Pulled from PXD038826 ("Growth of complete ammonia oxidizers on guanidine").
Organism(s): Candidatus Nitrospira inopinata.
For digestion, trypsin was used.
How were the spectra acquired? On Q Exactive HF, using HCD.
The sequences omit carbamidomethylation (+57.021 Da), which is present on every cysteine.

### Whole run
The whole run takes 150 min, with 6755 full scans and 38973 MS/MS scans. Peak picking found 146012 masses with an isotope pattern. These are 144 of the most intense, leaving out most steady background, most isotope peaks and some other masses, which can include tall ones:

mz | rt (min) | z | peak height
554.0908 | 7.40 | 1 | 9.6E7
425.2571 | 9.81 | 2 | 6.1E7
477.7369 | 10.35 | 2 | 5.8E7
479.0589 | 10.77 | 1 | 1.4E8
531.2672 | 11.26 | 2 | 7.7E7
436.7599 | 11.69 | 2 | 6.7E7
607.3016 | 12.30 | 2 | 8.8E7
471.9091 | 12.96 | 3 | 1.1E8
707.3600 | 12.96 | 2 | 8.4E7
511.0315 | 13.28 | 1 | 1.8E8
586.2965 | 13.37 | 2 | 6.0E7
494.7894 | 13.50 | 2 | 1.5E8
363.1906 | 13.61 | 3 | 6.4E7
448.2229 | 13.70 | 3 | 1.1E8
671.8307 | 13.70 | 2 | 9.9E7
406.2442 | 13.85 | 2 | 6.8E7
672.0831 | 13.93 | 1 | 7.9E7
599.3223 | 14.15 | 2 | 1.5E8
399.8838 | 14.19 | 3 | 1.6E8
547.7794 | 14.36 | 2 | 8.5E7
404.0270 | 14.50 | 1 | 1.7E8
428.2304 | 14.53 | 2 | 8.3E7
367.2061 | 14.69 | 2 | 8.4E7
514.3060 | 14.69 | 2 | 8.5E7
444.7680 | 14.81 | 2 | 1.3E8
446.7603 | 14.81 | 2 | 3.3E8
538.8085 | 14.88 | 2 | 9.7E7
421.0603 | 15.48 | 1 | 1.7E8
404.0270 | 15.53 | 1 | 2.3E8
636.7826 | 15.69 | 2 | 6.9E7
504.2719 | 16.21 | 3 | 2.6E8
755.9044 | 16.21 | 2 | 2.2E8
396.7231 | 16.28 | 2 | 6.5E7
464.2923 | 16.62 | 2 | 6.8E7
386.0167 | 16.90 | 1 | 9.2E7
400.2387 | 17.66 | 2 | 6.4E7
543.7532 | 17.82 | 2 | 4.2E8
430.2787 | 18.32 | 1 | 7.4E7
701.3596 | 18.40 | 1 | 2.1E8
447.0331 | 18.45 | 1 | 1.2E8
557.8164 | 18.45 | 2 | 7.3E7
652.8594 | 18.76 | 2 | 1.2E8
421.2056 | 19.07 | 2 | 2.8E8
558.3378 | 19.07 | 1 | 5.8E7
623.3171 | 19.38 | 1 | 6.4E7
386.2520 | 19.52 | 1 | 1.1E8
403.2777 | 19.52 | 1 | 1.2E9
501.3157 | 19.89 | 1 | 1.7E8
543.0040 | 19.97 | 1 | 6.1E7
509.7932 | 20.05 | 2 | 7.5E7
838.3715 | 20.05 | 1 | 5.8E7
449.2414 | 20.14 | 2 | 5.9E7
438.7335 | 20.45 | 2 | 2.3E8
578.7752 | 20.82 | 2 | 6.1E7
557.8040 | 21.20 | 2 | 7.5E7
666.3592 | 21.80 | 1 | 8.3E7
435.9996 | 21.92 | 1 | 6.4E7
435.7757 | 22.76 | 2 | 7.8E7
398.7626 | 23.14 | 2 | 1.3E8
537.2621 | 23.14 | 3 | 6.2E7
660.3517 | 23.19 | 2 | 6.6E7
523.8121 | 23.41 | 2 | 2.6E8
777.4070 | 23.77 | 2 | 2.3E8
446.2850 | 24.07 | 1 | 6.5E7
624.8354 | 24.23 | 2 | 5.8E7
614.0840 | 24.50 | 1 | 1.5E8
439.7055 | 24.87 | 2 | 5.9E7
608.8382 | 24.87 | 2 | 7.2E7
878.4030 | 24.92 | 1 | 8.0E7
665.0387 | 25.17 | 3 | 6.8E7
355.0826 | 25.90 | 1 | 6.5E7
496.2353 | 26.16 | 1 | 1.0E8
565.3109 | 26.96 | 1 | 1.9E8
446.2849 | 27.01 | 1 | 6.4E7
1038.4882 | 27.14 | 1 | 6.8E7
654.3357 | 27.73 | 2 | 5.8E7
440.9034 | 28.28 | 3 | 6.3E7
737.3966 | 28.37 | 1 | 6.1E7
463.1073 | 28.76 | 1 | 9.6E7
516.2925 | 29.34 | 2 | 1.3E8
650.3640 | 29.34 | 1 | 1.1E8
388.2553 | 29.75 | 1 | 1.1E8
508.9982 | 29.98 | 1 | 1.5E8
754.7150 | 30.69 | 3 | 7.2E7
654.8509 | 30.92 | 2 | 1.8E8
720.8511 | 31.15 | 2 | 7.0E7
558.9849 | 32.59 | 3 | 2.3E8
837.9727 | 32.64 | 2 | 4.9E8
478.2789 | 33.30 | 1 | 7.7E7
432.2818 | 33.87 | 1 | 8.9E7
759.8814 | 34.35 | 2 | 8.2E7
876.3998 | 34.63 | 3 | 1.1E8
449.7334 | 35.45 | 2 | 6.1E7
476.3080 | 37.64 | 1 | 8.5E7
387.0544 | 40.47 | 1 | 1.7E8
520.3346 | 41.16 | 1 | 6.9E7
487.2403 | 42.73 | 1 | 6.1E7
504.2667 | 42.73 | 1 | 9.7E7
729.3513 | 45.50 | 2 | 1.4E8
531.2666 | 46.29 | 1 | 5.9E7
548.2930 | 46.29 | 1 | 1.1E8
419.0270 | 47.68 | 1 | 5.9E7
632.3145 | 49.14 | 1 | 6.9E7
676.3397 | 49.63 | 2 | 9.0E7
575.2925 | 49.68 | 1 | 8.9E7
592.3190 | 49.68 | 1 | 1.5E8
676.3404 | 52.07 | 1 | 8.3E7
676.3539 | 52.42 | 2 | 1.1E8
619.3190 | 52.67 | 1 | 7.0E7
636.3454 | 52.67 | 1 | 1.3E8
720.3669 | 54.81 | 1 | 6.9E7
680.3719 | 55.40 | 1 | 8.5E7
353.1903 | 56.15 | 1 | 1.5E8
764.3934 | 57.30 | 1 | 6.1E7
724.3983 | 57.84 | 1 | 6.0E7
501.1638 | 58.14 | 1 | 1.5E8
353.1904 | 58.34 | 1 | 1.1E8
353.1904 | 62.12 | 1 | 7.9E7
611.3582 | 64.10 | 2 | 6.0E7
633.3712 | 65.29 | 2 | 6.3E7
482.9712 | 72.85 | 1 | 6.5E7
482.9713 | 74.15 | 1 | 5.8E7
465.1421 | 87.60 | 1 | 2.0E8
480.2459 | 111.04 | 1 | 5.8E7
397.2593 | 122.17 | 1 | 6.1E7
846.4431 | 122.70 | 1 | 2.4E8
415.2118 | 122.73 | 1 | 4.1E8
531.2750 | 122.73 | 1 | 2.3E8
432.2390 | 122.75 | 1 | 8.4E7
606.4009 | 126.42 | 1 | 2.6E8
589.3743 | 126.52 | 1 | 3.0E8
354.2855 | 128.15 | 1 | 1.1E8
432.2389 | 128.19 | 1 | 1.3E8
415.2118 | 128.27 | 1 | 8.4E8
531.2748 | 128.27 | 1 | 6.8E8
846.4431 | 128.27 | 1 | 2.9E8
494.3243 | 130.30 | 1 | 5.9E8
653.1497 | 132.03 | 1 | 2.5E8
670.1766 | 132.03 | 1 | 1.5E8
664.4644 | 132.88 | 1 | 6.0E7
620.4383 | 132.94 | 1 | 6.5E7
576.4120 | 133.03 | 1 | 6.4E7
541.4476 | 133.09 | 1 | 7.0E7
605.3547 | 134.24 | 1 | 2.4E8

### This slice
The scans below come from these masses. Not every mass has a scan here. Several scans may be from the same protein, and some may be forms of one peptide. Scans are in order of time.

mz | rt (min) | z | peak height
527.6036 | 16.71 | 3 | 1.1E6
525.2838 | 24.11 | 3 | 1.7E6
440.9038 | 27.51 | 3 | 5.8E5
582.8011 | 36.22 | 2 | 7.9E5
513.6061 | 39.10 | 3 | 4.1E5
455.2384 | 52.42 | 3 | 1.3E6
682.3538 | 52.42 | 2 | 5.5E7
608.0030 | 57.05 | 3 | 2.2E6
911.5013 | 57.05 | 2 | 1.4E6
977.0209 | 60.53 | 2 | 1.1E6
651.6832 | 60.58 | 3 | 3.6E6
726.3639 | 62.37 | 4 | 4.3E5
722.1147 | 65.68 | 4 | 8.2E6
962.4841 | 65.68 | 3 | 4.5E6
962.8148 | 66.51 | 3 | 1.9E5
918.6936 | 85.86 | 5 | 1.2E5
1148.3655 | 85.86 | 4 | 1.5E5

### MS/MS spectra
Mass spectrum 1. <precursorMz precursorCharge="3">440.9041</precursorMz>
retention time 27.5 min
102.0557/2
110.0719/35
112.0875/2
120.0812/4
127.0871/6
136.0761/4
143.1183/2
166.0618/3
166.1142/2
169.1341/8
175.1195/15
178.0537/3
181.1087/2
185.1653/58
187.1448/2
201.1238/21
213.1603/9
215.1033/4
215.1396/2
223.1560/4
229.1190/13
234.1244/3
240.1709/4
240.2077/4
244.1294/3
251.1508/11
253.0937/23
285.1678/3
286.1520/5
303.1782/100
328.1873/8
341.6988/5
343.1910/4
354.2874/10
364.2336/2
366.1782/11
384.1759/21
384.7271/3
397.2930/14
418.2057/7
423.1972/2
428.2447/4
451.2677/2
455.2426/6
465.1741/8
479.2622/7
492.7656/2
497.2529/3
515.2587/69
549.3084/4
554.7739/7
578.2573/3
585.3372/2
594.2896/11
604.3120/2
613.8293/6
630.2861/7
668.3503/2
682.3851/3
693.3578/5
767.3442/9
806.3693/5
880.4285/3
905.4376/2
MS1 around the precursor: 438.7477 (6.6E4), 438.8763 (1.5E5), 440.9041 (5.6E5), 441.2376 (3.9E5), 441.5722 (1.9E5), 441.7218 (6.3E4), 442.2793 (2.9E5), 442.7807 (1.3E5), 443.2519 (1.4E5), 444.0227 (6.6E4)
First choice: LVDILHDPDQR
Posterior probability: 0.99
Identified fragments:
102.0557/2 <n/a>
110.0719/35 <imm(H)>
112.0875/2 <imm(R-NH3)>
120.0812/4 <n/a>
127.0871/6 <n/a>
136.0761/4 <n/a>
143.1183/2 <n/a>
166.0618/3 <n/a>
166.1142/2 <n/a>
169.1341/8 <n/a>
175.1195/15 <y1>
178.0537/3 <n/a>
181.1087/2 <n/a>
185.1653/58 <a2>
187.1448/2 <n/a>
201.1238/21 <internal DI-CO>
213.1603/9 <b2>
215.1033/4 <internal VD>
215.1396/2 <n/a>
223.1560/4 <internal LH-CO>
229.1190/13 <internal DI>
234.1244/3 <n/a>
240.1709/4 <n/a>
240.2077/4 <n/a>
244.1294/3 <n/a>
251.1508/11 <internal LH>
253.0937/23 <internal HD>
285.1678/3 <y2-H2O>
286.1520/5 <y2-NH3>
303.1782/100 <y2>
328.1873/8 <b3>
341.6988/5 <n/a>
343.1910/4 <n/a>
354.2874/10 <n/a>
364.2336/2 <internal ILH>
366.1782/11 <internal LHD>
384.1759/21 <y6(2+)>
384.7271/3 <n/a>
397.2930/14 <n/a>
418.2057/7 <y3>
423.1972/2 <n/a>
428.2447/4 <n/a>
451.2677/2 <n/a>
455.2426/6 <n/a>
465.1741/8 <internal HDPD>
479.2622/7 <internal DILH>
492.7656/2 <n/a>
497.2529/3 <n/a>
515.2587/69 <y4>
549.3084/4 <n/a>
554.7739/7 <y9(2+)>
578.2573/3 <n/a>
585.3372/2 <n/a>
594.2896/11 <n/a>
604.3120/2 <y10(2+)>
613.8293/6 <n/a>
630.2861/7 <y5>
668.3503/2 <n/a>
682.3851/3 <n/a>
693.3578/5 <n/a>
767.3442/9 <y6>
806.3693/5 <n/a>
880.4285/3 <y7>
905.4376/2 <n/a>

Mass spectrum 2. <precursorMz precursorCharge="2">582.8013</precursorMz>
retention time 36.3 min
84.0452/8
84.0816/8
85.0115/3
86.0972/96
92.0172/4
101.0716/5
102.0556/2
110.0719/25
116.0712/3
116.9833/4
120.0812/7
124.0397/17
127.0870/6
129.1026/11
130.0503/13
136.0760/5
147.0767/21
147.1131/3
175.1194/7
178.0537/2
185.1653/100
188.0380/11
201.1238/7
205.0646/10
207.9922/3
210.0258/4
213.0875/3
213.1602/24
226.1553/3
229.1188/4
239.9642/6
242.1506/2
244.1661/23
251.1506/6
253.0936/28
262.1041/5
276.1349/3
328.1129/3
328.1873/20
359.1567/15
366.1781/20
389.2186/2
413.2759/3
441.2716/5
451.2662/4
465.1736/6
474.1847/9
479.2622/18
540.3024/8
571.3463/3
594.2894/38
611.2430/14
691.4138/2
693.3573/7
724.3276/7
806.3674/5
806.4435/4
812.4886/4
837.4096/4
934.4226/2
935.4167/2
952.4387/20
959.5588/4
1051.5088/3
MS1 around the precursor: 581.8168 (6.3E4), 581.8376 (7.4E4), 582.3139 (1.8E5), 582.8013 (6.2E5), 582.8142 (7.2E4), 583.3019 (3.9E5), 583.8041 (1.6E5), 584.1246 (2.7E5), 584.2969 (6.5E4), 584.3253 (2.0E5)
Relative to scan 1, the neutral mass is about 156.10 Da lighter. The peaks in common include that scan's b2 and b3. Shifted by that mass: scan 1's y2 to 147.0767 (y1 here), y3 to 262.1041 (y2 here), y4 to 359.1567 (y3 here), y5 to 474.1847 (y4 here), y6 to 611.2430 (y5 here).
First choice: LVDILHDPDQ
Posterior probability: 0.99
Identified fragments:
84.0452/8 <imm(Q-NH3)>
84.0816/8 <n/a>
85.0115/3 <n/a>
86.0972/96 <imm(L/I)>
92.0172/4 <n/a>
101.0716/5 <imm(Q)>
102.0556/2 <n/a>
110.0719/25 <imm(H)>
116.0712/3 <n/a>
116.9833/4 <n/a>
120.0812/7 <n/a>
124.0397/17 <n/a>
127.0870/6 <n/a>
129.1026/11 <n/a>
130.0503/13 <y1-NH3>
136.0760/5 <n/a>
147.0767/21 <y1>
147.1131/3 <n/a>
175.1194/7 <n/a>
178.0537/2 <n/a>
185.1653/100 <a2>
188.0380/11 <n/a>
201.1238/7 <internal DI-CO>
205.0646/10 <n/a>
207.9922/3 <n/a>
210.0258/4 <n/a>
213.0875/3 <internal DP>
213.1602/24 <b2>
226.1553/3 <n/a>
229.1188/4 <internal DI>
239.9642/6 <n/a>
242.1506/2 <n/a>
244.1661/23 <n/a>
251.1506/6 <internal LH>
253.0936/28 <internal HD>
262.1041/5 <y2>
276.1349/3 <n/a>
328.1129/3 <internal DPD>
328.1873/20 <b3>
359.1567/15 <y3>
366.1781/20 <internal LHD>
389.2186/2 <n/a>
413.2759/3 <a4>
441.2716/5 <b4>
451.2662/4 <n/a>
465.1736/6 <internal HDPD>
474.1847/9 <y4>
479.2622/18 <internal DILH>
540.3024/8 <n/a>
571.3463/3 <n/a>
594.2894/38 <n/a>
611.2430/14 <y5>
691.4138/2 <b6>
693.3573/7 <n/a>
724.3276/7 <y6>
806.3674/5 <n/a>
806.4435/4 <b7>
812.4886/4 <n/a>
837.4096/4 <y7>
934.4226/2 <y8-H2O>
935.4167/2 <y8-NH3>
952.4387/20 <y8>
959.5588/4 <n/a>
1051.5088/3 <y9>

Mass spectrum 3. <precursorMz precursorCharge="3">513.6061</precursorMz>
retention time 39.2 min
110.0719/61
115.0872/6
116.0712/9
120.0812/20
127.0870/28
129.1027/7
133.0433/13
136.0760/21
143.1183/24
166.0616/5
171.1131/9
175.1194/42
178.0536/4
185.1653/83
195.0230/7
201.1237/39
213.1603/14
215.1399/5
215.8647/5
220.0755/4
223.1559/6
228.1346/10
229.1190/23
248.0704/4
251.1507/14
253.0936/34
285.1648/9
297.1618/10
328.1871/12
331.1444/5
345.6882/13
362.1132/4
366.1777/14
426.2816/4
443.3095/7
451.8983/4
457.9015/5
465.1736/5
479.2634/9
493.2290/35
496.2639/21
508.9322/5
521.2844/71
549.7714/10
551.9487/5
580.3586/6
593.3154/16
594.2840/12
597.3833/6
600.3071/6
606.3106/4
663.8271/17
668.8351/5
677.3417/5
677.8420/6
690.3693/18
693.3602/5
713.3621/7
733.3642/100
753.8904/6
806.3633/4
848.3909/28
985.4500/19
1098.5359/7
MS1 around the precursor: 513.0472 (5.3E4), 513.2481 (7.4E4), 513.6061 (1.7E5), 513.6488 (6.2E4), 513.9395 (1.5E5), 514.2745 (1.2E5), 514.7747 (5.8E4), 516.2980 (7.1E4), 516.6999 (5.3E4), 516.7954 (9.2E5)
Relative to scan 1, the neutral mass is about 218.11 Da heavier. Shared peaks include that scan's b2 and b3. Moved by the same mass, divided by the ion's charge: scan 1's y2 to 521.2844 (y4 here), y4 to 733.3642 (y6 here), y5 to 848.3909 (y7 here), y6 to 985.4500 (y8 here), y6(2+) to 493.2290 (y8(2+) here).
First choice: LVDILHDPDQRFA
Posterior probability: 0.99
Identified fragments:
110.0719/61 <imm(H)>
115.0872/6 <n/a>
116.0712/9 <n/a>
120.0812/20 <imm(F)>
127.0870/28 <n/a>
129.1027/7 <n/a>
133.0433/13 <n/a>
136.0760/21 <n/a>
143.1183/24 <n/a>
166.0616/5 <n/a>
171.1131/9 <n/a>
175.1194/42 <n/a>
178.0536/4 <n/a>
185.1653/83 <a2>
195.0230/7 <n/a>
201.1237/39 <internal DI-CO>
213.1603/14 <b2>
215.1399/5 <n/a>
215.8647/5 <n/a>
220.0755/4 <n/a>
223.1559/6 <internal LH-CO>
228.1346/10 <n/a>
229.1190/23 <internal DI>
248.0704/4 <n/a>
251.1507/14 <internal LH>
253.0936/34 <internal HD>
285.1648/9 <n/a>
297.1618/10 <n/a>
328.1871/12 <b3>
331.1444/5 <n/a>
345.6882/13 <n/a>
362.1132/4 <n/a>
366.1777/14 <internal LHD>
426.2816/4 <n/a>
443.3095/7 <n/a>
451.8983/4 <n/a>
457.9015/5 <n/a>
465.1736/5 <internal HDPD>
479.2634/9 <internal DILH>
493.2290/35 <y8(2+)>
496.2639/21 <n/a>
508.9322/5 <n/a>
521.2844/71 <y4>
549.7714/10 <y9(2+)>
551.9487/5 <n/a>
580.3586/6 <n/a>
593.3154/16 <n/a>
594.2840/12 <n/a>
597.3833/6 <n/a>
600.3071/6 <n/a>
606.3106/4 <y10(2+)>
663.8271/17 <y11(2+)>
668.8351/5 <n/a>
677.3417/5 <n/a>
677.8420/6 <n/a>
690.3693/18 <n/a>
693.3602/5 <n/a>
713.3621/7 <y12(2+)>
733.3642/100 <y6>
753.8904/6 <n/a>
806.3633/4 <n/a>
848.3909/28 <y7>
985.4500/19 <y8>
1098.5359/7 <y9>

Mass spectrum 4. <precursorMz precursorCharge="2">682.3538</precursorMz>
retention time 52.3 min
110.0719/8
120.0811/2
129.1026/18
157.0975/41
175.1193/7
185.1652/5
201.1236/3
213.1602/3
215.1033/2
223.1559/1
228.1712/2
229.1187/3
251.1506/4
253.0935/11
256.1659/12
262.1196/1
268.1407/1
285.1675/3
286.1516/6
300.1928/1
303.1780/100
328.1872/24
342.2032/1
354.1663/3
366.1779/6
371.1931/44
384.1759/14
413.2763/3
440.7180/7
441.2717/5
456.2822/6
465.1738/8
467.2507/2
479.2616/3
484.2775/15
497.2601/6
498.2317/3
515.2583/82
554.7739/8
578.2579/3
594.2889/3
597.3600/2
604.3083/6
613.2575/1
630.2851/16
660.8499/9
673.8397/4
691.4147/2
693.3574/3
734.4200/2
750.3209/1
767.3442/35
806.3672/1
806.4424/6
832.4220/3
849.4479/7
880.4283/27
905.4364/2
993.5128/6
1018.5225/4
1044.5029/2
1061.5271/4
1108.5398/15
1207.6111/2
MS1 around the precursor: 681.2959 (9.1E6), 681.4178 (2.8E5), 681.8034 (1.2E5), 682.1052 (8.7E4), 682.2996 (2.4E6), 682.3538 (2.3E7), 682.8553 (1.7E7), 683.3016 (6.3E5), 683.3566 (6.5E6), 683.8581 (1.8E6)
Relative to scan 1, this peptide measures about 43.00 Da heavier. Shared peaks include that scan's y2, y4, y5, y6, y6(2+), y7, y9(2+) and y10(2+). Moved by the same mass: that scan's b2 to 256.1659, b3 to 371.1931.
First choice: [Carbamyl]-LVDILHDPDQR
Posterior probability: 0.85
Identified fragments:
110.0719/8 <imm(H)>
120.0811/2 <n/a>
129.1026/18 <a1>
157.0975/41 <b1>
175.1193/7 <y1>
185.1652/5 <n/a>
201.1236/3 <internal DI-CO>
213.1602/3 <n/a>
215.1033/2 <internal VD>
223.1559/1 <internal LH-CO>
228.1712/2 <a2>
229.1187/3 <internal DI>
251.1506/4 <internal LH>
253.0935/11 <internal HD>
256.1659/12 <b2>
262.1196/1 <n/a>
268.1407/1 <n/a>
285.1675/3 <y2-H2O>
286.1516/6 <y2-NH3>
300.1928/1 <n/a>
303.1780/100 <y2>
328.1872/24 <internal VDI>
342.2032/1 <internal DIL>
354.1663/3 <n/a>
366.1779/6 <internal LHD>
371.1931/44 <b3>
384.1759/14 <y6(2+)>
413.2763/3 <n/a>
440.7180/7 <y7(2+)>
441.2717/5 <internal VDIL>
456.2822/6 <a4>
465.1738/8 <internal HDPD>
467.2507/2 <n/a>
479.2616/3 <internal DILH>
484.2775/15 <b4>
497.2601/6 <y8(2+)>
498.2317/3 <y4-NH3>
515.2583/82 <y4>
554.7739/8 <y9(2+)>
578.2579/3 <n/a>
594.2889/3 <n/a>
597.3600/2 <b5>
604.3083/6 <y10(2+)>
613.2575/1 <y5-NH3>
630.2851/16 <y5>
660.8499/9 <n/a>
673.8397/4 <p-NH3(2+)>
691.4147/2 <n/a>
693.3574/3 <n/a>
734.4200/2 <b6>
750.3209/1 <y6-NH3>
767.3442/35 <y6>
806.3672/1 <n/a>
806.4424/6 <n/a>
832.4220/3 <n/a>
849.4479/7 <b7>
880.4283/27 <y7>
905.4364/2 <n/a>
993.5128/6 <y8>
1018.5225/4 <n/a>
1044.5029/2 <n/a>
1061.5271/4 <b9>
1108.5398/15 <y9>
1207.6111/2 <y10>

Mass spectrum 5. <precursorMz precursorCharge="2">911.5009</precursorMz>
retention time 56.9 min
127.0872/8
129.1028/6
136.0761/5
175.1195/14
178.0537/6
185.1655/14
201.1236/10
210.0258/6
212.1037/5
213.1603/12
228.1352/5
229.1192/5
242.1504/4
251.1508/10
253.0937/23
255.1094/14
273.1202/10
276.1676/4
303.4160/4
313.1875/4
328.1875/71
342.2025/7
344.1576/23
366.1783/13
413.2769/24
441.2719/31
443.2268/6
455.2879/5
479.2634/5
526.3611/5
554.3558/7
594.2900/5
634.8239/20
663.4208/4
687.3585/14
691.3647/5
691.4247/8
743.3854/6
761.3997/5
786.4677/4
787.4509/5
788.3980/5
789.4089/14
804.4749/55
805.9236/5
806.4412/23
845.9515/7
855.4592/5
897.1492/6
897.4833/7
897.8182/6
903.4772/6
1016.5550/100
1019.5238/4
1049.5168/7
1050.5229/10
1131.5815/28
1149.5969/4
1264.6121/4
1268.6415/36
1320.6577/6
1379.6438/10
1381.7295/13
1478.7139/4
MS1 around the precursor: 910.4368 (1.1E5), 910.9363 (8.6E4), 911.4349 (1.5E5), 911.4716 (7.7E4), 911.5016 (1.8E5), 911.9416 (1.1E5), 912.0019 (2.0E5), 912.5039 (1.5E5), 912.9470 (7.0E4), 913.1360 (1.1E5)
Compared with scan 3, this peptide measures about 283.19 Da heavier. Shared peaks include that scan's b2 and b3. Moved by the same mass, divided by the ion's charge: that scan's y4 to 804.4749 (y7 here), y6 to 1016.5550 (y9 here), y7 to 1131.5815 (y10 here), y8 to 1268.6415 (y11 here), y8(2+) to 634.8239 (y11(2+) here).
First choice: LVDILHDPDQRFAGLL
Posterior probability: 0.99
Identified fragments:
127.0872/8 <n/a>
129.1028/6 <n/a>
136.0761/5 <n/a>
175.1195/14 <n/a>
178.0537/6 <n/a>
185.1655/14 <a2>
201.1236/10 <internal DI-CO>
210.0258/6 <n/a>
212.1037/5 <n/a>
213.1603/12 <b2>
228.1352/5 <n/a>
229.1192/5 <internal DI>
242.1504/4 <internal AGL>
251.1508/10 <internal LH>
253.0937/23 <internal HD>
255.1094/14 <n/a>
273.1202/10 <n/a>
276.1676/4 <n/a>
303.4160/4 <n/a>
313.1875/4 <n/a>
328.1875/71 <b3>
342.2025/7 <internal DIL>
344.1576/23 <n/a>
366.1783/13 <internal LHD>
413.2769/24 <a4>
441.2719/31 <b4>
443.2268/6 <n/a>
455.2879/5 <n/a>
479.2634/5 <internal DILH>
526.3611/5 <a5>
554.3558/7 <b5>
594.2900/5 <n/a>
634.8239/20 <y11(2+)>
663.4208/4 <n/a>
687.3585/14 <n/a>
691.3647/5 <y12(2+)>
691.4247/8 <n/a>
743.3854/6 <n/a>
761.3997/5 <n/a>
786.4677/4 <n/a>
787.4509/5 <y7-NH3>
788.3980/5 <n/a>
789.4089/14 <b14(2+)>
804.4749/55 <y7>
805.9236/5 <n/a>
806.4412/23 <b7>
845.9515/7 <b15(2+)>
855.4592/5 <n/a>
897.1492/6 <n/a>
897.4833/7 <n/a>
897.8182/6 <n/a>
903.4772/6 <n/a>
1016.5550/100 <y9>
1019.5238/4 <n/a>
1049.5168/7 <n/a>
1050.5229/10 <n/a>
1131.5815/28 <y10>
1149.5969/4 <n/a>
1264.6121/4 <n/a>
1268.6415/36 <y11>
1320.6577/6 <n/a>
1379.6438/10 <n/a>
1381.7295/13 <y12>
1478.7139/4 <n/a>

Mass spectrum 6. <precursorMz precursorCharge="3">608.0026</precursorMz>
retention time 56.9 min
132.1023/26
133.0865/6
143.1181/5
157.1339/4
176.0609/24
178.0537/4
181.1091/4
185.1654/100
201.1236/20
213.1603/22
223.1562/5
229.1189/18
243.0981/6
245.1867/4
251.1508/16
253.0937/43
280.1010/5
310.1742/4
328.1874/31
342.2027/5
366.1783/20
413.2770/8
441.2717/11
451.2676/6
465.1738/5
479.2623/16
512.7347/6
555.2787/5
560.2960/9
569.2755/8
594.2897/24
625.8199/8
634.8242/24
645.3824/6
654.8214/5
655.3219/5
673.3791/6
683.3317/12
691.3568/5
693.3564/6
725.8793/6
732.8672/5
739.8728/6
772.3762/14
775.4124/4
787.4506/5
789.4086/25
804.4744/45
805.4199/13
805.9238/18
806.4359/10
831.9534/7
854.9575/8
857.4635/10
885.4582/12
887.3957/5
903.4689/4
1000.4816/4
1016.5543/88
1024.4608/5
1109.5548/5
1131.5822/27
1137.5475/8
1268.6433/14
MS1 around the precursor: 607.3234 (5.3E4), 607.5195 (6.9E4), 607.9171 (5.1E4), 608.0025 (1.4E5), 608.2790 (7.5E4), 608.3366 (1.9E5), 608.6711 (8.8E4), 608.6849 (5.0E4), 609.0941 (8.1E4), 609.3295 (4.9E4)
The same neutral mass as scan 5, in a different charge state and at about the same time. The peaks in common include that scan's b4, b7, b14(2+), y7, y9, y10, y11 and y11(2+).
First choice: LVDILHDPDQRFAGLL
Posterior probability: 0.99
Identified fragments:
132.1023/26 <y1>
133.0865/6 <n/a>
143.1181/5 <n/a>
157.1339/4 <n/a>
176.0609/24 <n/a>
178.0537/4 <n/a>
181.1091/4 <n/a>
185.1654/100 <a2>
201.1236/20 <internal DI-CO>
213.1603/22 <b2>
223.1562/5 <internal LH-CO>
229.1189/18 <internal DI>
243.0981/6 <n/a>
245.1867/4 <y2>
251.1508/16 <internal LH>
253.0937/43 <internal HD>
280.1010/5 <n/a>
310.1742/4 <b3-H2O>
328.1874/31 <b3>
342.2027/5 <internal DIL>
366.1783/20 <internal LHD>
413.2770/8 <a4>
441.2717/11 <b4>
451.2676/6 <n/a>
465.1738/5 <internal HDPD>
479.2623/16 <internal DILH>
512.7347/6 <n/a>
555.2787/5 <n/a>
560.2960/9 <n/a>
569.2755/8 <n/a>
594.2897/24 <n/a>
625.8199/8 <y11-H2O(2+)>
634.8242/24 <y11(2+)>
645.3824/6 <n/a>
654.8214/5 <n/a>
655.3219/5 <n/a>
673.3791/6 <n/a>
683.3317/12 <n/a>
691.3568/5 <n/a>
693.3564/6 <n/a>
725.8793/6 <n/a>
732.8672/5 <n/a>
739.8728/6 <n/a>
772.3762/14 <n/a>
775.4124/4 <n/a>
787.4506/5 <y7-NH3>
789.4086/25 <b14(2+)>
804.4744/45 <y7>
805.4199/13 <y14(2+)>
805.9238/18 <y14(2+) isotope>
806.4359/10 <b7>
831.9534/7 <n/a>
854.9575/8 <y15(2+)>
857.4635/10 <n/a>
885.4582/12 <n/a>
887.3957/5 <n/a>
903.4689/4 <n/a>
1000.4816/4 <n/a>
1016.5543/88 <y9>
1024.4608/5 <n/a>
1109.5548/5 <n/a>
1131.5822/27 <y10>
1137.5475/8 <n/a>
1268.6433/14 <y11>

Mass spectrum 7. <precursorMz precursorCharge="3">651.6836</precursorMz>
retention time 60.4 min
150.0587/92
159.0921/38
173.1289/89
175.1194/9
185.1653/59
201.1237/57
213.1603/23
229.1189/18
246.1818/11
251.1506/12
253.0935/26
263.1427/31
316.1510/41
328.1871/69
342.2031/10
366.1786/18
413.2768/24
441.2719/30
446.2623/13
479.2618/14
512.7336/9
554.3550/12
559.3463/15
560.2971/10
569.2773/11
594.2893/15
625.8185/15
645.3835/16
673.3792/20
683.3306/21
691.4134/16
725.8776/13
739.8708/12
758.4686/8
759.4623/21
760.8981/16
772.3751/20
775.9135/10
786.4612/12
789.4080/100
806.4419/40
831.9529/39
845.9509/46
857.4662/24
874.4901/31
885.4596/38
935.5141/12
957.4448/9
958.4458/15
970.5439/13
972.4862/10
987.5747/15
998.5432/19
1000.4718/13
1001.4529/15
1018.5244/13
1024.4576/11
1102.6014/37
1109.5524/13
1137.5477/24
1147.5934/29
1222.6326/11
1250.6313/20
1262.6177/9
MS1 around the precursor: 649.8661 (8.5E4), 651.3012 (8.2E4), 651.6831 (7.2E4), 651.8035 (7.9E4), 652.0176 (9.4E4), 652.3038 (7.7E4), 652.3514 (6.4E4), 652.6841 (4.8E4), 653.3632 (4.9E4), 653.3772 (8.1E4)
Compared with scan 5, this peptide measures about 131.04 Da heavier. Recurring here: that scan's b2, b3, b4, b5, b7, b14(2+) and b15(2+). Shifted by that mass: that scan's y7 to 935.5141 (y8 here), y9 to 1147.5934 (y10 here), y10 to 1262.6177 (y11 here).
First choice: LVDILHDPDQRFAGLLM
Posterior probability: 0.99
Identified fragments:
150.0587/92 <y1>
159.0921/38 <n/a>
173.1289/89 <n/a>
175.1194/9 <n/a>
185.1653/59 <a2>
201.1237/57 <n/a>
213.1603/23 <b2>
229.1189/18 <n/a>
246.1818/11 <n/a>
251.1506/12 <n/a>
253.0935/26 <n/a>
263.1427/31 <y2>
316.1510/41 <n/a>
328.1871/69 <b3>
342.2031/10 <internal DIL>
366.1786/18 <internal LHD>
413.2768/24 <a4>
441.2719/30 <b4>
446.2623/13 <n/a>
479.2618/14 <internal DILH>
512.7336/9 <n/a>
554.3550/12 <b5>
559.3463/15 <n/a>
560.2971/10 <n/a>
569.2773/11 <n/a>
594.2893/15 <n/a>
625.8185/15 <n/a>
645.3835/16 <n/a>
673.3792/20 <n/a>
683.3306/21 <n/a>
691.4134/16 <b6>
725.8776/13 <n/a>
739.8708/12 <n/a>
758.4686/8 <n/a>
759.4623/21 <n/a>
760.8981/16 <b13(2+)>
772.3751/20 <n/a>
775.9135/10 <n/a>
786.4612/12 <n/a>
789.4080/100 <b14(2+)>
806.4419/40 <b7>
831.9529/39 <n/a>
845.9509/46 <b15(2+)>
857.4662/24 <n/a>
874.4901/31 <n/a>
885.4596/38 <n/a>
935.5141/12 <y8>
957.4448/9 <n/a>
958.4458/15 <n/a>
970.5439/13 <n/a>
972.4862/10 <n/a>
987.5747/15 <n/a>
998.5432/19 <n/a>
1000.4718/13 <n/a>
1001.4529/15 <n/a>
1018.5244/13 <b9>
1024.4576/11 <n/a>
1102.6014/37 <n/a>
1109.5524/13 <n/a>
1137.5477/24 <n/a>
1147.5934/29 <y10>
1222.6326/11 <n/a>
1250.6313/20 <n/a>
1262.6177/9 <y11>

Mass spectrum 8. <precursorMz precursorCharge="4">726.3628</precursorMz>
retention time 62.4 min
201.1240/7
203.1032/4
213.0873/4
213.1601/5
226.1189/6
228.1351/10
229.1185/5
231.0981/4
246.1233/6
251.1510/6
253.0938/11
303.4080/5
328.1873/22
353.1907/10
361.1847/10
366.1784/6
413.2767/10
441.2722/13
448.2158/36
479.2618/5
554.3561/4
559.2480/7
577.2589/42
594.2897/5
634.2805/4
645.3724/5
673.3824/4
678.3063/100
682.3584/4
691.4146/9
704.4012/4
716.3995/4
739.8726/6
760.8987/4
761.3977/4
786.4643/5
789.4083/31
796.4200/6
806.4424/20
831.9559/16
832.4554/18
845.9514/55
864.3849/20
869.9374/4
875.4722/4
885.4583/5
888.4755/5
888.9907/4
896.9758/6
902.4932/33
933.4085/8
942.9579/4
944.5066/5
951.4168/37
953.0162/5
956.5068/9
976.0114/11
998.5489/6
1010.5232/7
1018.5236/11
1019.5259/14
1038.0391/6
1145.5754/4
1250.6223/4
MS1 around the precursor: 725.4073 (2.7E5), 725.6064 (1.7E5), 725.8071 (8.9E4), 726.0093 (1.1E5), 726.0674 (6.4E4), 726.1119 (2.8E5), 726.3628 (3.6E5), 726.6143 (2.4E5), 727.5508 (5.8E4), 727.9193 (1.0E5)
First choice: LVDILHDPDQRFAGLLM[Oxidation]SWTESGER selected as M+1
Posterior probability: 0.99
Identified fragments:
201.1240/7 <internal DI-CO>
203.1032/4 <internal TE-CO>
213.0873/4 <internal DP>
213.1601/5 <b2>
226.1189/6 <n/a>
228.1351/10 <n/a>
229.1185/5 <internal DI>
231.0981/4 <internal TE>
246.1233/6 <n/a>
251.1510/6 <internal LH>
253.0938/11 <internal HD>
303.4080/5 <n/a>
328.1873/22 <b3>
353.1907/10 <n/a>
361.1847/10 <y3>
366.1784/6 <internal LHD>
413.2767/10 <a4>
441.2722/13 <b4>
448.2158/36 <y4>
479.2618/5 <internal DILH>
554.3561/4 <b5>
559.2480/7 <y5-H2O>
577.2589/42 <y5>
594.2897/5 <n/a>
634.2805/4 <n/a>
645.3724/5 <n/a>
673.3824/4 <n/a>
678.3063/100 <y6>
682.3584/4 <n/a>
691.4146/9 <b6>
704.4012/4 <n/a>
716.3995/4 <n/a>
739.8726/6 <n/a>
760.8987/4 <b13(2+)>
761.3977/4 <b13(2+) isotope>
786.4643/5 <n/a>
789.4083/31 <b14(2+)>
796.4200/6 <n/a>
806.4424/20 <b7>
831.9559/16 <n/a>
832.4554/18 <n/a>
845.9514/55 <b15(2+)>
864.3849/20 <y7>
869.9374/4 <n/a>
875.4722/4 <n/a>
885.4583/5 <n/a>
888.4755/5 <n/a>
888.9907/4 <n/a>
896.9758/6 <n/a>
902.4932/33 <b16(2+)>
933.4085/8 <y8-H2O>
942.9579/4 <n/a>
944.5066/5 <n/a>
951.4168/37 <y8>
953.0162/5 <n/a>
956.5068/9 <n/a>
976.0114/11 <b17(2+)>
998.5489/6 <n/a>
1010.5232/7 <b18-H2O(2+)>
1018.5236/11 <b9>
1019.5259/14 <b18(2+)>
1038.0391/6 <n/a>
1145.5754/4 <n/a>
1250.6223/4 <n/a>

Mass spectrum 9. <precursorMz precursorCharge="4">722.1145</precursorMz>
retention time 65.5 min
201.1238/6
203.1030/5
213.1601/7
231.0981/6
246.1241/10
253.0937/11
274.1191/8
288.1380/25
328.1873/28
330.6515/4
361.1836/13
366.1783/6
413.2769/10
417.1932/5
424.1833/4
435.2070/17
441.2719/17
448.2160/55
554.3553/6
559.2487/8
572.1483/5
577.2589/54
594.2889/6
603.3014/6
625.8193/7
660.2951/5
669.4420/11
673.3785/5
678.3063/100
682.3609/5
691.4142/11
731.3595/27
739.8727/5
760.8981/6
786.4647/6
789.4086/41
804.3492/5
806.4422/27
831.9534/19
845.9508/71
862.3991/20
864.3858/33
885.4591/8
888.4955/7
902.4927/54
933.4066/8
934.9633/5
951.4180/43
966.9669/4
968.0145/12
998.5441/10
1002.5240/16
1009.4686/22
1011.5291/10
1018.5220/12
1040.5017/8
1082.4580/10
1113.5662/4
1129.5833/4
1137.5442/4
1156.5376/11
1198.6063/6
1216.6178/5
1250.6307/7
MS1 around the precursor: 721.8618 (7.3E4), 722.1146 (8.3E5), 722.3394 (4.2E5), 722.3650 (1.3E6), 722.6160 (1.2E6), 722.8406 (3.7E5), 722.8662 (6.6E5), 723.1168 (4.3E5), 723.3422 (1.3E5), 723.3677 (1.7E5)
Relative to scan 7, the neutral mass is about 932.40 Da heavier. Recurring here: that scan's b4, b5, b6, b7, b9, b13(2+), b14(2+) and b15(2+). Moved by the same mass: that scan's y1 to 1082.4580 (y9 here).
First choice: LVDILHDPDQRFAGLLMSWTESGER
Posterior probability: 0.99
Identified fragments:
201.1238/6 <n/a>
203.1030/5 <internal TE-CO>
213.1601/7 <b2>
231.0981/6 <internal TE>
246.1241/10 <internal SW-CO>
253.0937/11 <internal HD>
274.1191/8 <internal SW>
288.1380/25 <n/a>
328.1873/28 <b3>
330.6515/4 <y6-H2O(2+)>
361.1836/13 <y3>
366.1783/6 <internal LHD>
413.2769/10 <a4>
417.1932/5 <n/a>
424.1833/4 <y7-NH3(2+)>
435.2070/17 <n/a>
441.2719/17 <b4>
448.2160/55 <y4>
554.3553/6 <b5>
559.2487/8 <y5-H2O>
572.1483/5 <n/a>
577.2589/54 <y5>
594.2889/6 <n/a>
603.3014/6 <n/a>
625.8193/7 <n/a>
660.2951/5 <y6-H2O>
669.4420/11 <n/a>
673.3785/5 <n/a>
678.3063/100 <y6>
682.3609/5 <n/a>
691.4142/11 <b6>
731.3595/27 <n/a>
739.8727/5 <n/a>
760.8981/6 <b13(2+)>
786.4647/6 <n/a>
789.4086/41 <b14(2+)>
804.3492/5 <n/a>
806.4422/27 <b7>
831.9534/19 <n/a>
845.9508/71 <b15(2+)>
862.3991/20 <n/a>
864.3858/33 <y7>
885.4591/8 <n/a>
888.4955/7 <n/a>
902.4927/54 <b16(2+)>
933.4066/8 <y8-H2O>
934.9633/5 <n/a>
951.4180/43 <y8>
966.9669/4 <n/a>
968.0145/12 <b17(2+)>
998.5441/10 <n/a>
1002.5240/16 <b18-H2O(2+)>
1009.4686/22 <n/a>
1011.5291/10 <b18(2+)>
1018.5220/12 <b9>
1040.5017/8 <y18(2+)>
1082.4580/10 <y9>
1113.5662/4 <n/a>
1129.5833/4 <n/a>
1137.5442/4 <n/a>
1156.5376/11 <n/a>
1198.6063/6 <n/a>
1216.6178/5 <n/a>
1250.6307/7 <n/a>

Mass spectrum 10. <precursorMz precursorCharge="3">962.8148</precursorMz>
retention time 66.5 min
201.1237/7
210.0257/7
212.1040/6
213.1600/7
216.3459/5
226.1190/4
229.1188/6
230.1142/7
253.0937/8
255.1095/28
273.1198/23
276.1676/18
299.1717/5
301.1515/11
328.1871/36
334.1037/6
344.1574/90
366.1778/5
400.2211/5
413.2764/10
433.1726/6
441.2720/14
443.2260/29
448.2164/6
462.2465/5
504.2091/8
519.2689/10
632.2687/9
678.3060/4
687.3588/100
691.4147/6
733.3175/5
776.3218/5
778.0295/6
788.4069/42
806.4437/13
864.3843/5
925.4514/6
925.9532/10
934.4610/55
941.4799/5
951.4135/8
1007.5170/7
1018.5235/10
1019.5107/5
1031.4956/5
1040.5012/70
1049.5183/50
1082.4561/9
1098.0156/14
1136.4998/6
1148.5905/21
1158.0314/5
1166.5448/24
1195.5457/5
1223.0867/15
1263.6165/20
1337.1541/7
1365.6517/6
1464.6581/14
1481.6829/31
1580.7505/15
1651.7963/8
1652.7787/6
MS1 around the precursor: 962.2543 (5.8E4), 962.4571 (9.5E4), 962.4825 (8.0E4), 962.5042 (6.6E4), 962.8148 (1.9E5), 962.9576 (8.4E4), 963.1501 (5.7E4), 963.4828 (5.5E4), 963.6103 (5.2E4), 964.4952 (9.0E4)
First choice: LVDILHDPDQRFAGLLMSWTESGER selected as M+1
Posterior probability: 0.99
Identified fragments:
201.1237/7 <internal DI-CO>
210.0257/7 <n/a>
212.1040/6 <n/a>
213.1600/7 <b2>
216.3459/5 <n/a>
226.1190/4 <n/a>
229.1188/6 <internal DI>
230.1142/7 <n/a>
253.0937/8 <internal HD>
255.1095/28 <n/a>
273.1198/23 <n/a>
276.1676/18 <n/a>
299.1717/5 <n/a>
301.1515/11 <n/a>
328.1871/36 <b3>
334.1037/6 <n/a>
344.1574/90 <y3-NH3>
366.1778/5 <internal LHD>
400.2211/5 <n/a>
413.2764/10 <a4>
433.1726/6 <n/a>
441.2720/14 <b4>
443.2260/29 <n/a>
448.2164/6 <y4>
462.2465/5 <n/a>
504.2091/8 <internal SWTE>
519.2689/10 <n/a>
632.2687/9 <n/a>
678.3060/4 <y6>
687.3588/100 <n/a>
691.4147/6 <b6>
733.3175/5 <n/a>
776.3218/5 <n/a>
778.0295/6 <n/a>
788.4069/42 <n/a>
806.4437/13 <b7>
864.3843/5 <y7>
925.4514/6 <y16-H2O(2+)>
925.9532/10 <y16-NH3(2+)>
934.4610/55 <y16(2+)>
941.4799/5 <n/a>
951.4135/8 <y8>
1007.5170/7 <n/a>
1018.5235/10 <b9>
1019.5107/5 <n/a>
1031.4956/5 <y18-H2O(2+)>
1040.5012/70 <y18(2+)>
1049.5183/50 <n/a>
1082.4561/9 <y9>
1098.0156/14 <y19(2+)>
1136.4998/6 <n/a>
1148.5905/21 <n/a>
1158.0314/5 <y20-NH3(2+)>
1166.5448/24 <y20(2+)>
1195.5457/5 <y10>
1223.0867/15 <y21(2+)>
1263.6165/20 <n/a>
1337.1541/7 <y23(2+)>
1365.6517/6 <y12>
1464.6581/14 <n/a>
1481.6829/31 <n/a>
1580.7505/15 <n/a>
1651.7963/8 <n/a>
1652.7787/6 <n/a>

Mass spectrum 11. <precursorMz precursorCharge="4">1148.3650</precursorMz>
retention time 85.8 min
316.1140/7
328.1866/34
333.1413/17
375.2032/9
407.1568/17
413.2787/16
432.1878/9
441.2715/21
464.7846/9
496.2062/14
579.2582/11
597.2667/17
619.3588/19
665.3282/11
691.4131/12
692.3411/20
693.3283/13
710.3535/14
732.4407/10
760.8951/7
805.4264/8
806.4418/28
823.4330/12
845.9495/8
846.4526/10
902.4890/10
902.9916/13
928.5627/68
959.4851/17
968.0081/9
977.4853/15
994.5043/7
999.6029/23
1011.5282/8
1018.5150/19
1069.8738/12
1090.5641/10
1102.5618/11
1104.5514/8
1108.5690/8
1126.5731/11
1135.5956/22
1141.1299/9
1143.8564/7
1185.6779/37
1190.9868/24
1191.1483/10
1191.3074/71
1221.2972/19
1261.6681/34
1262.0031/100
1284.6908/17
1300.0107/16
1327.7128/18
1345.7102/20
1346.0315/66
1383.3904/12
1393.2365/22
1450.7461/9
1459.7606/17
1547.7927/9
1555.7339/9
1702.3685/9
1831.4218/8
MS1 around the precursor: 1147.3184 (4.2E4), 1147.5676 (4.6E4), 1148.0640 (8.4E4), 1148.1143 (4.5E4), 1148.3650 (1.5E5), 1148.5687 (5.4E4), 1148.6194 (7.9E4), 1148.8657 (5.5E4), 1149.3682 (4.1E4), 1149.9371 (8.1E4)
First choice: LVDILHDPDQRFAGLLMSWTESGERLINPVWAPVLPVFTR selected as M+2
Posterior probability: 0.90
Identified fragments:
316.1140/7 <n/a>
328.1866/34 <b3>
333.1413/17 <n/a>
375.2032/9 <n/a>
407.1568/17 <n/a>
413.2787/16 <a4>
432.1878/9 <n/a>
441.2715/21 <b4>
464.7846/9 <y8(2+)>
496.2062/14 <n/a>
579.2582/11 <n/a>
597.2667/17 <n/a>
619.3588/19 <y5>
665.3282/11 <n/a>
691.4131/12 <b6>
692.3411/20 <n/a>
693.3283/13 <n/a>
710.3535/14 <n/a>
732.4407/10 <y6>
760.8951/7 <b13(2+)>
805.4264/8 <n/a>
806.4418/28 <b7>
823.4330/12 <n/a>
845.9495/8 <b15(2+)>
846.4526/10 <b15(2+) isotope>
902.4890/10 <b16(2+)>
902.9916/13 <b16(2+) isotope>
928.5627/68 <y8>
959.4851/17 <b17-NH3(2+)>
968.0081/9 <b17(2+)>
977.4853/15 <n/a>
994.5043/7 <n/a>
999.6029/23 <y9>
1011.5282/8 <b18(2+)>
1018.5150/19 <b9>
1069.8738/12 <b28(3+)>
1090.5641/10 <n/a>
1102.5618/11 <n/a>
1104.5514/8 <b19(2+)>
1108.5690/8 <n/a>
1126.5731/11 <n/a>
1135.5956/22 <n/a>
1141.1299/9 <n/a>
1143.8564/7 <n/a>
1185.6779/37 <y10>
1190.9868/24 <y31(3+)>
1191.1483/10 <y21(2+)>
1191.3074/71 <n/a>
1221.2972/19 <n/a>
1261.6681/34 <y33(3+)>
1262.0031/100 <y33(3+) isotope>
1284.6908/17 <n/a>
1300.0107/16 <y34(3+)>
1327.7128/18 <y23(2+)>
1345.7102/20 <y35(3+)>
1346.0315/66 <n/a>
1383.3904/12 <y36(3+)>
1393.2365/22 <y24(2+)>
1450.7461/9 <n/a>
1459.7606/17 <n/a>
1547.7927/9 <n/a>
1555.7339/9 <n/a>
1702.3685/9 <b30(2+)>
1831.4218/8 <n/a>

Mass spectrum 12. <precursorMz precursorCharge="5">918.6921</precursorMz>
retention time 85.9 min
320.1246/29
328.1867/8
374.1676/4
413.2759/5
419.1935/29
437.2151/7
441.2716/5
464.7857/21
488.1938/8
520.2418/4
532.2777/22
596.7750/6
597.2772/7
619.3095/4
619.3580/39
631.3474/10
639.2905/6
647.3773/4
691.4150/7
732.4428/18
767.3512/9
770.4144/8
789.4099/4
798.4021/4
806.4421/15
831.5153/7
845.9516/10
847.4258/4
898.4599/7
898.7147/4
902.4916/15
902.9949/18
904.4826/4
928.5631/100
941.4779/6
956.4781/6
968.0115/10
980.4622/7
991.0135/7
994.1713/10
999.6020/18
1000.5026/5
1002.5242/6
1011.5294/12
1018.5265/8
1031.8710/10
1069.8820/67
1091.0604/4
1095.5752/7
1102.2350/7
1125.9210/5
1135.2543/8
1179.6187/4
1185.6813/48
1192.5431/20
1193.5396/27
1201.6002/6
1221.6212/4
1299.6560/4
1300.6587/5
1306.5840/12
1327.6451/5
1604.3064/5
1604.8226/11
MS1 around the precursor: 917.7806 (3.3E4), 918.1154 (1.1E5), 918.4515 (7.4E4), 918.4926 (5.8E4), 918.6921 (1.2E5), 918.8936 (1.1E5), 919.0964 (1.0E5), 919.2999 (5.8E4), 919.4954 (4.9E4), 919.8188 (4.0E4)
First choice: LVDILHDPDQRFAGLLMSWTESGERLINPVWAPVLPVFTR selected as M+1
Posterior probability: 0.80
Also possible: LVDILHDPDQRFAGLLMSWTESGERLIN[Deamidated]PVWAPVLPVFTR (confidence 0.20)
A deamidated peptide is hard to tell from a heavier isotope of the unmodified one.
Identified fragments (top candidate):
320.1246/29 <n/a>
328.1867/8 <b3>
374.1676/4 <n/a>
413.2759/5 <a4>
419.1935/29 <n/a>
437.2151/7 <n/a>
441.2716/5 <b4>
464.7857/21 <y8(2+)>
488.1938/8 <n/a>
520.2418/4 <n/a>
532.2777/22 <n/a>
596.7750/6 <n/a>
597.2772/7 <n/a>
619.3095/4 <n/a>
619.3580/39 <y5>
631.3474/10 <n/a>
639.2905/6 <n/a>
647.3773/4 <n/a>
691.4150/7 <b6>
732.4428/18 <y6>
767.3512/9 <n/a>
770.4144/8 <n/a>
789.4099/4 <b14(2+)>
798.4021/4 <n/a>
806.4421/15 <b7>
831.5153/7 <y7>
845.9516/10 <b15(2+)>
847.4258/4 <n/a>
898.4599/7 <n/a>
898.7147/4 <n/a>
902.4916/15 <b16(2+)>
902.9949/18 <b16(2+) isotope>
904.4826/4 <n/a>
928.5631/100 <y8>
941.4779/6 <n/a>
956.4781/6 <b25(3+)>
968.0115/10 <b17(2+)>
980.4622/7 <n/a>
991.0135/7 <n/a>
994.1713/10 <b26(3+)>
999.6020/18 <y9>
1000.5026/5 <b9-H2O>
1002.5242/6 <b18-H2O(2+)>
1011.5294/12 <b18(2+)>
1018.5265/8 <b9>
1031.8710/10 <b27(3+)>
1069.8820/67 <b28(3+)>
1091.0604/4 <n/a>
1095.5752/7 <n/a>
1102.2350/7 <b29(3+)>
1125.9210/5 <n/a>
1135.2543/8 <b30(3+)>
1179.6187/4 <n/a>
1185.6813/48 <y10>
1192.5431/20 <n/a>
1193.5396/27 <n/a>
1201.6002/6 <n/a>
1221.6212/4 <n/a>
1299.6560/4 <n/a>
1300.6587/5 <n/a>
1306.5840/12 <n/a>
1327.6451/5 <n/a>
1604.3064/5 <b28(2+)>
1604.8226/11 <n/a>

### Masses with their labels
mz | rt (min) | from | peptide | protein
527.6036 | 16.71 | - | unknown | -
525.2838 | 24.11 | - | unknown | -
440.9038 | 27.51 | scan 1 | LVDILHDPDQR | amoB
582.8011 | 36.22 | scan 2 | LVDILHDPDQ | amoB
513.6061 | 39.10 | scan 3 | LVDILHDPDQRFA | amoB
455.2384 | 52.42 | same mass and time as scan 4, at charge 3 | [Carbamyl]-LVDILHDPDQR | amoB
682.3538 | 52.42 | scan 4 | [Carbamyl]-LVDILHDPDQR | amoB
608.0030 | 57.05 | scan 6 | LVDILHDPDQRFAGLL | amoB
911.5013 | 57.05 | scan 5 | LVDILHDPDQRFAGLL | amoB
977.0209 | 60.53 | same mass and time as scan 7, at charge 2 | LVDILHDPDQRFAGLLM | amoB
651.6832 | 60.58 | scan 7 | LVDILHDPDQRFAGLLM | amoB
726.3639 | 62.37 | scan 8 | LVDILHDPDQRFAGLLM[Oxidation]SWTESGER selected as M+1 | amoB
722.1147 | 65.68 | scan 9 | LVDILHDPDQRFAGLLMSWTESGER | amoB
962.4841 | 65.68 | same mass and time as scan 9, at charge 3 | LVDILHDPDQRFAGLLMSWTESGER | amoB
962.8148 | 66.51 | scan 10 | LVDILHDPDQRFAGLLMSWTESGER selected as M+1 | amoB
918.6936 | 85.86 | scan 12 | LVDILHDPDQRFAGLLMSWTESGERLINPVWAPVLPVFTR selected as M+1 (uncertain) | amoB
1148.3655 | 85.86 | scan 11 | LVDILHDPDQRFAGLLMSWTESGERLINPVWAPVLPVFTR selected as M+2 | amoB

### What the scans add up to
- Scans 1, 2, 3, 4, 5, 6, 7, 8, 9, 10, 11 and 12: 7 peptides of Ammonia monooxygenase, subunit B (amoB, A0A0S4KWM9, Candidatus Nitrospira). These scans cover residues 377-416 of its 419 residues.